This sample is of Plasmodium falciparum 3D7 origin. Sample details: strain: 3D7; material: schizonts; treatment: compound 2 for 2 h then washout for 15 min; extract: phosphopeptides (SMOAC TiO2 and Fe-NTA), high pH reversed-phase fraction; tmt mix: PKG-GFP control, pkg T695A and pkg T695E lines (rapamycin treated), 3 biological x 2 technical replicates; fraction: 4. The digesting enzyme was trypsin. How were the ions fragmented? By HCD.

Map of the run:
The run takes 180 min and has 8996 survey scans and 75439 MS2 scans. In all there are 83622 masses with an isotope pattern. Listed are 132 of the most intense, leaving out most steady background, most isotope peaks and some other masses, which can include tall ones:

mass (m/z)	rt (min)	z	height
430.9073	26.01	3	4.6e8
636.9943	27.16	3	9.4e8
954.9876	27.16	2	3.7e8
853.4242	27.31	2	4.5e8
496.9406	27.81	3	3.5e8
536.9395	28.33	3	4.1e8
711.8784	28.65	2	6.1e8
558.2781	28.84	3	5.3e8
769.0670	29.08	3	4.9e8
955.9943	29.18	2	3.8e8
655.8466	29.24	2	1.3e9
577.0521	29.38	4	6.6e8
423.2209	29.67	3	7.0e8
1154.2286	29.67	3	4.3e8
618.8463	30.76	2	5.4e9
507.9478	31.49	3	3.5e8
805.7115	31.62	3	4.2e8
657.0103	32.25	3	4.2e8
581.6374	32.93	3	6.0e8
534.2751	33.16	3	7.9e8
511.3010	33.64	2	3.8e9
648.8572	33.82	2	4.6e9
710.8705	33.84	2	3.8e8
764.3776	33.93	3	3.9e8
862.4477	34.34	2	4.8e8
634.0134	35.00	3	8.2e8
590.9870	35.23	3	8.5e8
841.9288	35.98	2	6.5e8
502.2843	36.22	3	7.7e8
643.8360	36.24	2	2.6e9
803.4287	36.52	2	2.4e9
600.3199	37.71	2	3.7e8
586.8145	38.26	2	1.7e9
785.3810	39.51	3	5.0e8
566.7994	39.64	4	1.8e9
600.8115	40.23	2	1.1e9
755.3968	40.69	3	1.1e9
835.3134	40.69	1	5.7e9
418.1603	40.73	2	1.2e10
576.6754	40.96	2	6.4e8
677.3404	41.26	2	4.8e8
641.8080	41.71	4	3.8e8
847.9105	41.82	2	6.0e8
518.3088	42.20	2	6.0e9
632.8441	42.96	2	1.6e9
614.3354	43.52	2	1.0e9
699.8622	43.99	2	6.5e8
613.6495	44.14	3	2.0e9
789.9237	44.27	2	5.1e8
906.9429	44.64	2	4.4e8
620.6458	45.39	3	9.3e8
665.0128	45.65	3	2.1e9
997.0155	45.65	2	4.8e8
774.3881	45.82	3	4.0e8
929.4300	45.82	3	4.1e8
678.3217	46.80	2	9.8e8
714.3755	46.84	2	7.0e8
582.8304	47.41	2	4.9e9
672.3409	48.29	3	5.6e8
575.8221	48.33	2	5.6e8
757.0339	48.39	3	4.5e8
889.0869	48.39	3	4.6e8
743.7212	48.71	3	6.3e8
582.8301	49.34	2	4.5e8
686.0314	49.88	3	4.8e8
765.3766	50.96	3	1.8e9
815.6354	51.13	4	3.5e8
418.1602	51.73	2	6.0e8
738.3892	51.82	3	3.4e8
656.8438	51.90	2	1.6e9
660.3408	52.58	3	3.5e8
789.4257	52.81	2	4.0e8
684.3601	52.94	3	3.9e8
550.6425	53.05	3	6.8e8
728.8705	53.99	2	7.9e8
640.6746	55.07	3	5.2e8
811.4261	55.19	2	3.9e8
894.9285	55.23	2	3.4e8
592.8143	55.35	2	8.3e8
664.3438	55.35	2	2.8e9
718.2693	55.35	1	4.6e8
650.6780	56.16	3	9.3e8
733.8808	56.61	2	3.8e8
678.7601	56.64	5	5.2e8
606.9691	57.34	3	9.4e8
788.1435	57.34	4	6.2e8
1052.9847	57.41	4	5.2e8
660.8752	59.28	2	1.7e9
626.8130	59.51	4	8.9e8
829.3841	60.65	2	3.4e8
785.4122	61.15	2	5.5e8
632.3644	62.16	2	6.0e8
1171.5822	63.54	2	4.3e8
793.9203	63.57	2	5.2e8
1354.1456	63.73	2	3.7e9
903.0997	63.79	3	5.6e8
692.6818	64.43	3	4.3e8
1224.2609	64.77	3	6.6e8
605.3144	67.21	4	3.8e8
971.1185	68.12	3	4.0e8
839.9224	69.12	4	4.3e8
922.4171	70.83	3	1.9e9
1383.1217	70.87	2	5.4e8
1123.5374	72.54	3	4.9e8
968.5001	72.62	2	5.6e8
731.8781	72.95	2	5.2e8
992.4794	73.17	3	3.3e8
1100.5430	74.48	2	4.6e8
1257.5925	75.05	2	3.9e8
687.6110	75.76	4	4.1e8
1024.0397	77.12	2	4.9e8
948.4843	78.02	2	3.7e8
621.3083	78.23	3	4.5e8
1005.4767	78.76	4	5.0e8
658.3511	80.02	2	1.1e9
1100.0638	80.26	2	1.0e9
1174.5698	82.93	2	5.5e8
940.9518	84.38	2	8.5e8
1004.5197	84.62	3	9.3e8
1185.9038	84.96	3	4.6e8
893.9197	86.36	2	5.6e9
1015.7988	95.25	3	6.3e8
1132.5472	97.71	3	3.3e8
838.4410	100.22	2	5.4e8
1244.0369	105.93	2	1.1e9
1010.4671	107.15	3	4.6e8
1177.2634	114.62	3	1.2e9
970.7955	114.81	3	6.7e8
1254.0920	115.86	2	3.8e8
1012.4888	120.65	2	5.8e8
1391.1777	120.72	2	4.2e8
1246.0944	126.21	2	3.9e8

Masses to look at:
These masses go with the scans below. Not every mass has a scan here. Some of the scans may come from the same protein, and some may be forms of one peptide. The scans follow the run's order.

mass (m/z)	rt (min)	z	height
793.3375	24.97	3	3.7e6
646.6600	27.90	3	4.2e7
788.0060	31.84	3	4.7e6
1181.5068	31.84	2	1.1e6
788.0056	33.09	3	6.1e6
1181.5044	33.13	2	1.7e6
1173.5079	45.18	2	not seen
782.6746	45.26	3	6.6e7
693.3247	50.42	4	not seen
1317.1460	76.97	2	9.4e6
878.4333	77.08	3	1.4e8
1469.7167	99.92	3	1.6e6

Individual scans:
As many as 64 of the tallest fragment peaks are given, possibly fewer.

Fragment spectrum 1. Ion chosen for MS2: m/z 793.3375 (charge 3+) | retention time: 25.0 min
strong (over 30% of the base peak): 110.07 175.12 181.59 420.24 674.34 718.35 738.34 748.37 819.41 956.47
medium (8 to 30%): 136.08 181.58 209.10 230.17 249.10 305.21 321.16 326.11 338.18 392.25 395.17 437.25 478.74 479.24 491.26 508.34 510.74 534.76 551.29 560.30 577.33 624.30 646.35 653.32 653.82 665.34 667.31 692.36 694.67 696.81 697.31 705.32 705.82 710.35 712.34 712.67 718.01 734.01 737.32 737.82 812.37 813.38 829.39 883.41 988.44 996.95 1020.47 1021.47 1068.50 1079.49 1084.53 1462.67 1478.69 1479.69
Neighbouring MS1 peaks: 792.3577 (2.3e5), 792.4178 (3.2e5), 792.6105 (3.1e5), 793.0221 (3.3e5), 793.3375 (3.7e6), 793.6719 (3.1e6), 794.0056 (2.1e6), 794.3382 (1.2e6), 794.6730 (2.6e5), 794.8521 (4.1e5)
Interpretation: [TMTpro]-DM[Oxidation]GNPS[Phospho]NNQHAM[Oxidation]NNVYR (99%)
From: NTF2 domain-containing protein (PF3D7_1423700, Q8ILL5)
Identified fragments: H immonium at 110.07; Y immonium at 136.08; y1 at 175.12; intact tag at 305.21; y2-NH3 at 321.16; y2 at 338.18; a1 at 392.25; b1 at 420.24; y3 at 437.25; y8-CH4SO++ at 478.74; y8++ at 510.74; y4 at 551.29; b3-CH4SO at 560.30; b3 at 624.30; y5 at 665.34; b4-CH4SO at 674.34; a4 at 710.35; b4 at 738.34; y6-CH4SO at 748.37; y6 at 812.37; y7-CH4SO at 819.41; y7 at 883.41; y8-CH4SO at 956.47; y8 at 1020.47; y8 isotope at 1021.47; y9-CH4SO at 1084.53

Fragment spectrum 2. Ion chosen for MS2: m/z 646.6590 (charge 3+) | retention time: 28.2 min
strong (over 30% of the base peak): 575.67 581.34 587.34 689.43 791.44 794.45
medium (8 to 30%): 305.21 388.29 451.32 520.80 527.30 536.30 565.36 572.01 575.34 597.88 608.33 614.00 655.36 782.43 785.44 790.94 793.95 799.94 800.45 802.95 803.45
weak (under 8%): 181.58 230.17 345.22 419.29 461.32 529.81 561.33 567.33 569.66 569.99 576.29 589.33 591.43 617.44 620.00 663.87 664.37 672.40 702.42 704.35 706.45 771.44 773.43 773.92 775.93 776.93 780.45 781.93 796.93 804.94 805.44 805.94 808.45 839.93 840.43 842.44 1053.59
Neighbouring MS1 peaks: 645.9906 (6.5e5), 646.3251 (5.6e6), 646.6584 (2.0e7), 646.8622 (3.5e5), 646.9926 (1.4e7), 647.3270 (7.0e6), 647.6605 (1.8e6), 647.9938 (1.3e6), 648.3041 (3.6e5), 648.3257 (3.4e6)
Interpretation: [TMTpro]-RIDS[Phospho]RGS[Phospho]HNK[TMTpro] (90%)
From: NTF2 domain-containing protein (PF3D7_1423700, Q8ILL5)
Identified fragments: intact tag at 305.21; b3++ at 345.22; y1 at 451.32; b1 at 461.32; y2 at 565.36; y7-H3PO4++ at 576.29; prec-H3PO4+++ at 614.00; b3-NH3 at 672.40; b3 at 689.43; y3 at 702.42; y4-H3PO4 at 771.44

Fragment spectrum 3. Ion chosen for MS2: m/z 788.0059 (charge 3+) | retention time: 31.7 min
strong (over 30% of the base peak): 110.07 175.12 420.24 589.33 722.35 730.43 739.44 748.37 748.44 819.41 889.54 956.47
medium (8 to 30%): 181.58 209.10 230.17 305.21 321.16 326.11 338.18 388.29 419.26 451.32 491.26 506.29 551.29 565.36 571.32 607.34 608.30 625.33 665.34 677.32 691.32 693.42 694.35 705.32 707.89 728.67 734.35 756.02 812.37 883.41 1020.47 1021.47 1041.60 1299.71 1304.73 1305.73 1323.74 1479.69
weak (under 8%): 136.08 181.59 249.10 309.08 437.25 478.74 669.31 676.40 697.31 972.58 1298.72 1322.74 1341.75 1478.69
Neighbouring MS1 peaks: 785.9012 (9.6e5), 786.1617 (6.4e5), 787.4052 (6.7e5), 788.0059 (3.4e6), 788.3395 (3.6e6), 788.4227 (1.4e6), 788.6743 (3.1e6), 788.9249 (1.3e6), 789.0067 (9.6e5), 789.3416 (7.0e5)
Against scan 1, this peptide measures about 15.99 Da lighter. The peaks in common include scan 1's b1, y1, y2, y3, y5, y6, y7 and y8. Shifted by that mass: that scan's b3 to 608.30, b4 to 722.35.
Interpretation: [TMTpro]-DMGNPS[Phospho]NNQHAM[Oxidation]NNVYR (99%)
From: NTF2 domain-containing protein (PF3D7_1423700, Q8ILL5)
Identified fragments: H immonium at 110.07; Y immonium at 136.08; y1 at 175.12; intact tag at 305.21; y2-NH3 at 321.16; y2 at 338.18; b1 at 420.24; y3 at 437.25; b2 at 551.29; b3 at 608.30; y5 at 665.34; b10-H3PO4++ at 691.32; a4 at 694.35; b4-NH3 at 705.32; b4 at 722.35; y6-CH4SO at 748.37; y6 at 812.37; y7-CH4SO at 819.41; y7 at 883.41; y8-CH4SO at 956.47; y8 at 1020.47; y8 isotope at 1021.47

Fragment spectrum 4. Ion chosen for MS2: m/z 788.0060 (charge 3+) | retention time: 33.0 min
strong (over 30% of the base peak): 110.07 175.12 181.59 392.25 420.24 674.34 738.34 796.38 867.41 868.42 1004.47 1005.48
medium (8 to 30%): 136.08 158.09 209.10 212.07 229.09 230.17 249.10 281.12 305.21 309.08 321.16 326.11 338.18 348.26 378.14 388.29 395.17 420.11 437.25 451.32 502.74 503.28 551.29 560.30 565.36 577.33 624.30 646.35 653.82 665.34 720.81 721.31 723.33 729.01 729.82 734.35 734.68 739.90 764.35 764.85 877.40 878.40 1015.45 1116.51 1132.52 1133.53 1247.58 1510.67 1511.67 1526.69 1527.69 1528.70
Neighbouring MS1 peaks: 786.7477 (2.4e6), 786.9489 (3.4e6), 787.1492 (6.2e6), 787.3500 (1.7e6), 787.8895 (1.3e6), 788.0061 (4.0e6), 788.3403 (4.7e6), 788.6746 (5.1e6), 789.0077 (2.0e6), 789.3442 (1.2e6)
Same precursor as scan 3. A modification may sit on another residue here, which would move the fragments between the two sites. Shared peaks include that scan's b1, y1, y2, y3 and y5.
Interpretation: [TMTpro]-DM[Oxidation]GNPS[Phospho]NNQHAMNNVYR (99%)
From: NTF2 domain-containing protein (PF3D7_1423700, Q8ILL5)
Identified fragments: H immonium at 110.07; Y immonium at 136.08; y1-NH3 at 158.09; y1 at 175.12; internal-HA at 209.10; internal-NN at 229.09; intact tag at 305.21; y2-NH3 at 321.16; y2 at 338.18; a1 at 392.25; b1 at 420.24; y3 at 437.25; y8++ at 502.74; b2-CH4SO at 503.28; y4 at 551.29; b3-CH4SO at 560.30; b3 at 624.30; y5 at 665.34; b4-CH4SO at 674.34; b4-NH3 at 721.31; b4 at 738.34; y6 at 796.38; y7 at 867.41; y7 isotope at 868.42; y8 at 1004.47; y9 at 1132.52; y13-H3PO4 at 1526.69

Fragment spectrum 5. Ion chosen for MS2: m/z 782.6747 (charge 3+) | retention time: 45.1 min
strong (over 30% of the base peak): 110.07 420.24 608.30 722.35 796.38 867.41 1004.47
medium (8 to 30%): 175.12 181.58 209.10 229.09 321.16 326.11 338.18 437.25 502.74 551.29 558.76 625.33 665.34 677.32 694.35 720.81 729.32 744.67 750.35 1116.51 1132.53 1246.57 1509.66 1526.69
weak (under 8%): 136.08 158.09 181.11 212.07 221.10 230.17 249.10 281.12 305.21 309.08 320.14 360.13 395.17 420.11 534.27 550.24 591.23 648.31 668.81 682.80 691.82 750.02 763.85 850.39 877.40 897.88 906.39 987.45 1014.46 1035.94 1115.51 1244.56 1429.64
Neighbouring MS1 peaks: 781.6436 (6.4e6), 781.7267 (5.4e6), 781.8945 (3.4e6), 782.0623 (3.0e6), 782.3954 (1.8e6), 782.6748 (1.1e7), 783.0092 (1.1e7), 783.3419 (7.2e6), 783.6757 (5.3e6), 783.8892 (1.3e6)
Compared with scan 3, the neutral mass is about 15.99 Da lighter. The peaks in common include scan 3's b1, b2, b3, b4, y1, y2, y3 and y5. Shifted by that mass: that scan's y6 to 796.38, y7 to 867.41, y8 to 1004.47.
Interpretation: [TMTpro]-DMGNPS[Phospho]NNQHAMNNVYR (99%)
From: NTF2 domain-containing protein (PF3D7_1423700, Q8ILL5)
Identified fragments: H immonium at 110.07; Y immonium at 136.08; y1-NH3 at 158.09; y1 at 175.12; internal-HA-CO at 181.11; internal-HA at 209.10; internal-NN at 229.09; intact tag at 305.21; y2-NH3 at 321.16; y2 at 338.18; internal-MNN at 360.13; b1 at 420.24; y3 at 437.25; y8++ at 502.74; y4-NH3 at 534.27; b2 at 551.29; b3 at 608.30; y5-NH3 at 648.31; y5 at 665.34; a4 at 694.35; b4 at 722.35; prec-H3PO4+++ at 750.02; prec-H3PO4+++ isotope at 750.35; y13-H3PO4++ at 763.85; y6 at 796.38; y7-NH3 at 850.39; y7 at 867.41; b14-H3PO4++ at 906.39; y8-NH3 at 987.45; y8 at 1004.47; y9-NH3 at 1115.51; b8-H3PO4 at 1116.51; y9 at 1132.53; b9-H3PO4 at 1244.56; y10 at 1246.57; y12-H3PO4 at 1429.64; y13-H3PO4 at 1526.69

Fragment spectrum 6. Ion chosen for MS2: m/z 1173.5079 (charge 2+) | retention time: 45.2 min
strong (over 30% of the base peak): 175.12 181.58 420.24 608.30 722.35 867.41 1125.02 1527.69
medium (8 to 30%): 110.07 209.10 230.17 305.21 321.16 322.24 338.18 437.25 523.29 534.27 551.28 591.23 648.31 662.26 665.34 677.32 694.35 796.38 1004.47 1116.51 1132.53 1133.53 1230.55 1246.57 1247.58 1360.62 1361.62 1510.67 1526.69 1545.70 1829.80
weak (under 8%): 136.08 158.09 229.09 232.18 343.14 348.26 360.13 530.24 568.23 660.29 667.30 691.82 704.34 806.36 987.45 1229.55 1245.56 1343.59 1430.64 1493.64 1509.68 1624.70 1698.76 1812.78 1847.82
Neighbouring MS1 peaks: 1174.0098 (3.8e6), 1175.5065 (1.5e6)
Same neutral mass as scan 5, in a different charge state and at about the same time. Recurring here: scan 5's y2, y3, y5, y6, y7, y8, y9 and y10.
Interpretation: [TMTpro]-DMGNPS[Phospho]NNQHAMNNVYR (99%)
From: NTF2 domain-containing protein (PF3D7_1423700, Q8ILL5)
Identified fragments: H immonium at 110.07; Y immonium at 136.08; y1-NH3 at 158.09; y1 at 175.12; internal-HA at 209.10; internal-NN at 229.09; intact tag at 305.21; y2-NH3 at 321.16; y2 at 338.18; internal-MNN at 360.13; b1 at 420.24; y3 at 437.25; a2 at 523.29; y4-NH3 at 534.27; b2 at 551.28; b3 at 608.30; y5-NH3 at 648.31; y5 at 665.34; a4 at 694.35; b4-H2O at 704.34; b4 at 722.35; y6 at 796.38; y7 at 867.41; y8-NH3 at 987.45; y8 at 1004.47; b8-H3PO4 at 1116.51; y9 at 1132.53; y10-NH3 at 1229.55; y10 at 1246.57; y10 isotope at 1247.58; y11-NH3 at 1343.59; y11 at 1360.62; y13-H3PO4 at 1526.69

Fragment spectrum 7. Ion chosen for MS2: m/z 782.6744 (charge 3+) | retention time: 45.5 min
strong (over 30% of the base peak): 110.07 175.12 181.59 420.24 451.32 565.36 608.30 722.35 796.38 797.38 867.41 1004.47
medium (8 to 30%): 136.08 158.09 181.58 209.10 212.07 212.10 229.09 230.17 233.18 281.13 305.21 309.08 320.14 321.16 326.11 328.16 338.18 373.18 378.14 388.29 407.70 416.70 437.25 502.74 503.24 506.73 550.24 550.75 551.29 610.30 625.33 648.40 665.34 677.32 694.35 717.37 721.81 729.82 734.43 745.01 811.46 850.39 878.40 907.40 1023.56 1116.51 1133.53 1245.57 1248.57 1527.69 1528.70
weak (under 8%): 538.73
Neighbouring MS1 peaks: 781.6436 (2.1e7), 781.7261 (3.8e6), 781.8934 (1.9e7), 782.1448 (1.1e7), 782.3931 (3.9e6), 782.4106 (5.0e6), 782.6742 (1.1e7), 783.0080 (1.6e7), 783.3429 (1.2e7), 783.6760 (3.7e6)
Same neutral mass as scan 6, in a different charge state and at about the same time. Shared peaks include scan 6's b4, y1, y2, y3, y5, y6, y7 and y8.
Interpretation: [TMTpro]-DMGNPS[Phospho]NNQHAMNNVYR (99%)
From: NTF2 domain-containing protein (PF3D7_1423700, Q8ILL5)
Identified fragments: H immonium at 110.07; Y immonium at 136.08; y1-NH3 at 158.09; y1 at 175.12; internal-HA at 209.10; internal-NP at 212.10; internal-NN at 229.09; intact tag at 305.21; y2-NH3 at 321.16; internal-NNV at 328.16; y2 at 338.18; b1 at 420.24; y3 at 437.25; y8++ at 502.74; y8++ isotope at 503.24; b2 at 551.29; b3 at 608.30; y5 at 665.34; a4 at 694.35; b4 at 722.35; y6 at 796.38; y7-NH3 at 850.39; y7 at 867.41; y8 at 1004.47; b8-H3PO4 at 1116.51

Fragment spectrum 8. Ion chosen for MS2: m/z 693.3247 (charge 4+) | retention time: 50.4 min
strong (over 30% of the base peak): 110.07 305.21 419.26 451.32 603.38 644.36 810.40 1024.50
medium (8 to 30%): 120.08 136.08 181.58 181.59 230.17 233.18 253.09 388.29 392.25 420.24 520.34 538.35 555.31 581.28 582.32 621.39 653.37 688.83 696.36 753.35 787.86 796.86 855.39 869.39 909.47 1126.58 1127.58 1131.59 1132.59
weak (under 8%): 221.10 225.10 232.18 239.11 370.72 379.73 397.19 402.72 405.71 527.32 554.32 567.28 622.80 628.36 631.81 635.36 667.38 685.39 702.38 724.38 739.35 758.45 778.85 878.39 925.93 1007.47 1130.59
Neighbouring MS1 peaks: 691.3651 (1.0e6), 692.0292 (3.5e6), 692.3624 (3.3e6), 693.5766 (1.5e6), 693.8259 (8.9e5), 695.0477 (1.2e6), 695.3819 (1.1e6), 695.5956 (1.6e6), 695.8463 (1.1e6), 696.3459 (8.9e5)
Interpretation: [TMTpro]-NYNNVDHTNES[Phospho]YLHM[Oxidation]SK[TMTpro] (80%) or [TMTpro]-NYNNVDHTNESYLHM[Oxidation]S[Phospho]K[TMTpro] (15%)
From: NTF2 domain-containing protein (PF3D7_1423700, Q8ILL5)
Identified fragments, assuming the first: H immonium at 110.07; Y immonium at 136.08; internal-HT-H2O at 221.10; internal-DH-CO at 225.10; internal-HT at 239.11; internal-DH at 253.09; intact tag at 305.21; y4-H2O++ at 402.72; b1 at 419.26; y1 at 451.32; y2-H2O at 520.34; y2 at 538.35; a2 at 554.32; b7++ at 581.28; b2 at 582.32; y3-CH4SO at 621.39; b8-H2O++ at 622.80; b8++ at 631.81; y3-H2O at 667.38; y3 at 685.39; b9++ at 688.83; b3 at 696.36; b10++ at 753.35; y4-CH4SO at 758.45; b11-H3PO4++ at 787.86; b4 at 810.40; b12-H3PO4++ at 869.39; b5 at 909.47; b13-H3PO4++ at 925.93; b6-NH3 at 1007.47; b6 at 1024.50

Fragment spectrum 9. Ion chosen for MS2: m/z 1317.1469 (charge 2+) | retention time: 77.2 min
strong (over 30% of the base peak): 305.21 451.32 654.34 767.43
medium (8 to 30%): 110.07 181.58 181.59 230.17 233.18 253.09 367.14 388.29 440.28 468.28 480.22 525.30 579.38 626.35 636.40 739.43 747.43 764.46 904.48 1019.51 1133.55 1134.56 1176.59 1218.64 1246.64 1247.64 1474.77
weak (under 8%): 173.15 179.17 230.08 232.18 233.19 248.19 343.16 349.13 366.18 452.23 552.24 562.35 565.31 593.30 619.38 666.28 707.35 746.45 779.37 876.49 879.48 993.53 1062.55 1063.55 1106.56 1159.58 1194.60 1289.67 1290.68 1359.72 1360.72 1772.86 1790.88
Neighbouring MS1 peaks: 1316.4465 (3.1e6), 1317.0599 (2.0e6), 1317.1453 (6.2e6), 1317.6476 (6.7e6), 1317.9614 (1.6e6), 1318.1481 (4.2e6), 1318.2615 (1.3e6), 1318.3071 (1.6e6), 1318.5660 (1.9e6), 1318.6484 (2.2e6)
Interpretation: [TMTpro]-YGEIHDNLLNS[Phospho]NDQGQK[TMTpro] (99%)
From: NTF2 domain-containing protein (PF3D7_1423700, Q8ILL5)
Identified fragments: H immonium at 110.07; internal-DN at 230.08; internal-HD at 253.09; intact tag at 305.21; internal-DNL at 343.16; internal-IHD at 366.18; internal-HDN at 367.14; a1 at 440.28; y1 at 451.32; b1 at 468.28; internal-IHDN at 480.22; b2 at 525.30; y2-NH3 at 562.35; y2 at 579.38; y3-NH3 at 619.38; a3 at 626.35; y3 at 636.40; b3 at 654.34; a4 at 739.43; y4-H2O at 746.45; y4-NH3 at 747.43; y4 at 764.46; b4 at 767.43; a5 at 876.49; y5 at 879.48; b5 at 904.48; y6 at 993.53; b6 at 1019.51; y7-H3PO4 at 1062.55; y7-H3PO4 isotope at 1063.55; b7 at 1133.55; b7 isotope at 1134.56; y8-H3PO4 at 1176.59; a8 at 1218.64; b8 at 1246.64; b8 isotope at 1247.64; y9-H3PO4 at 1289.67; y9-H3PO4 isotope at 1290.68; b9 at 1359.72; b9 isotope at 1360.72

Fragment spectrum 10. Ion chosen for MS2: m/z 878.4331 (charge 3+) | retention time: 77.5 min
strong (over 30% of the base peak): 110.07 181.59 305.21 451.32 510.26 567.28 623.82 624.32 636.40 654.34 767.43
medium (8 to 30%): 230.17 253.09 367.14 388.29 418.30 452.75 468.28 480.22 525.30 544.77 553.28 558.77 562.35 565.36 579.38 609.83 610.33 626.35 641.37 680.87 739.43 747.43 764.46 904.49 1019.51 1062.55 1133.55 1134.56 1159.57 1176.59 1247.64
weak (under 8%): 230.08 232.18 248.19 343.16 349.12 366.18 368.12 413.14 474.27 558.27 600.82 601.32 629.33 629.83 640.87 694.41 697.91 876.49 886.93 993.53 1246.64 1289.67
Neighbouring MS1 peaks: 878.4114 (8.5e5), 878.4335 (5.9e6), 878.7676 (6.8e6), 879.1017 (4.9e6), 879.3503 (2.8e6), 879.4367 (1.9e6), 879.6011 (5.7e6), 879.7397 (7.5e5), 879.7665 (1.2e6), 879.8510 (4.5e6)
The same neutral mass as scan 9, in a different charge state and at about the same time. Shared peaks include that scan's b6, b7, b8, y1, y2, y3, y4 and y6.
Interpretation: [TMTpro]-YGEIHDNLLNS[Phospho]NDQGQK[TMTpro] (99%)
From: NTF2 domain-containing protein (PF3D7_1423700, Q8ILL5)
Identified fragments: H immonium at 110.07; internal-DN at 230.08; internal-HD at 253.09; intact tag at 305.21; internal-DNL at 343.16; internal-IHD at 366.18; internal-HDN at 367.14; y1 at 451.32; b5++ at 452.75; b1 at 468.28; internal-IHDN at 480.22; b6++ at 510.26; b2 at 525.30; b7-H2O++ at 558.27; b7-NH3++ at 558.77; y2-NH3 at 562.35; b7++ at 567.28; y2 at 579.38; b8++ at 623.82; b8++ isotope at 624.32; a3 at 626.35; y3 at 636.40; b3 at 654.34; a4 at 739.43; y4-NH3 at 747.43; y4 at 764.46; b4 at 767.43; a5 at 876.49; b5 at 904.49; y6 at 993.53; b6 at 1019.51; y7-H3PO4 at 1062.55; b7 at 1133.55; b7 isotope at 1134.56; y8-H3PO4 at 1176.59; b8 at 1246.64; b8 isotope at 1247.64; y9-H3PO4 at 1289.67

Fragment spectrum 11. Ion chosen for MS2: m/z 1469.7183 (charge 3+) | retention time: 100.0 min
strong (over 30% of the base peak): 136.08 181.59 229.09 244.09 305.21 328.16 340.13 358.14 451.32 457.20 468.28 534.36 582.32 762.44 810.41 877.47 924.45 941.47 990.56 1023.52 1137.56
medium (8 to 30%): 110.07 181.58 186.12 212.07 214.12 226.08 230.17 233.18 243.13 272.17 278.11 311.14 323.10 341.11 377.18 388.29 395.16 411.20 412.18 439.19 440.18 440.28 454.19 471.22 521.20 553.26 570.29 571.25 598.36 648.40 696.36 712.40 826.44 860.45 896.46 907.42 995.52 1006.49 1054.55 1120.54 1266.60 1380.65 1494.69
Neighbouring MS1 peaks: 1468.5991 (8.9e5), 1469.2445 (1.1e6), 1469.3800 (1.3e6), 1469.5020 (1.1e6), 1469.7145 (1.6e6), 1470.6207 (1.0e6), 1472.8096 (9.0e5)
Interpretation: [TMTpro]-YNNNNVNENNVNENYVIENNVIENNVIDNNM[Oxidation]K[TMTpro] isolated at M+2 (80%)
From: NTF2 domain-containing protein (PF3D7_1423700, Q8ILL5), if the peptide is right
Identified fragments: Y immonium at 136.08; intact tag at 305.21; internal-NNV at 328.16; internal-NEN-H2O at 340.13; internal-NEN at 358.14; internal-NYV at 377.18; a1 at 440.28; y1 at 451.32; internal-NVNE at 457.20; b1 at 468.28; internal-IENN at 471.22; internal-NENY at 521.20; y2-CH4SO at 534.36; b2 at 582.32; y2 at 598.36; y3-CH4SO at 648.40; b3 at 696.36; y3 at 712.40; y4-CH4SO at 762.44; b4 at 810.41; y4 at 826.44; y5-CH4SO at 877.47; a5 at 896.46; b5-NH3 at 907.42; b5 at 924.45; y5 at 941.47; y6-CH4SO at 990.56; a6 at 995.52; b6-NH3 at 1006.49; b6 at 1023.52; y6 at 1054.55; b7-NH3 at 1120.54; b7 at 1137.56; b8 at 1266.60; b9 at 1380.65; b10 at 1494.69

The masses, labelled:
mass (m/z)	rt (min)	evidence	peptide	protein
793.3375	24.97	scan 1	[TMTpro]-DM[Oxidation]GNPS[Phospho]NNQHAM[Oxidation]NNVYR	NTF2 domain-containing protein (Q8ILL5)
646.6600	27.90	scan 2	[TMTpro]-RIDS[Phospho]RGS[Phospho]HNK[TMTpro]	NTF2 domain-containing protein (Q8ILL5)
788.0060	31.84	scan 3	[TMTpro]-DMGNPS[Phospho]NNQHAM[Oxidation]NNVYR	NTF2 domain-containing protein (Q8ILL5)
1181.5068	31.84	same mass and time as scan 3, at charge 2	[TMTpro]-DMGNPS[Phospho]NNQHAM[Oxidation]NNVYR	NTF2 domain-containing protein (Q8ILL5)
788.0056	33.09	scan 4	[TMTpro]-DM[Oxidation]GNPS[Phospho]NNQHAMNNVYR	NTF2 domain-containing protein (Q8ILL5)
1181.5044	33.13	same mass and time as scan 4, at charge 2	[TMTpro]-DM[Oxidation]GNPS[Phospho]NNQHAMNNVYR	NTF2 domain-containing protein (Q8ILL5)
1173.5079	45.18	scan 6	[TMTpro]-DMGNPS[Phospho]NNQHAMNNVYR	NTF2 domain-containing protein (Q8ILL5)
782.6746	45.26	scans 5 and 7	[TMTpro]-DMGNPS[Phospho]NNQHAMNNVYR	NTF2 domain-containing protein (Q8ILL5)
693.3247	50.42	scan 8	[TMTpro]-NYNNVDHTNES[Phospho]YLHM[Oxidation]SK[TMTpro] (site uncertain)	NTF2 domain-containing protein (Q8ILL5)
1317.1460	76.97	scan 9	[TMTpro]-YGEIHDNLLNS[Phospho]NDQGQK[TMTpro]	NTF2 domain-containing protein (Q8ILL5)
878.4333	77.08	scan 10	[TMTpro]-YGEIHDNLLNS[Phospho]NDQGQK[TMTpro]	NTF2 domain-containing protein (Q8ILL5)
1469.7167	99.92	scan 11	[TMTpro]-YNNNNVNENNVNENYVIENNVIENNVIDNNM[Oxidation]K[TMTpro] isolated at M+2 (uncertain)	NTF2 domain-containing protein (Q8ILL5), if the peptide is right

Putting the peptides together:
- Scans 1, 2, 3, 4, 5, 6, 7, 8, 9 and 10: 4 peptides of NTF2 domain-containing protein (PF3D7_1423700, Q8ILL5). These scans cover residues 294-310, 314-330, 351-367 and 550-559 of its 1558 residues. Scan 11 may belong here too.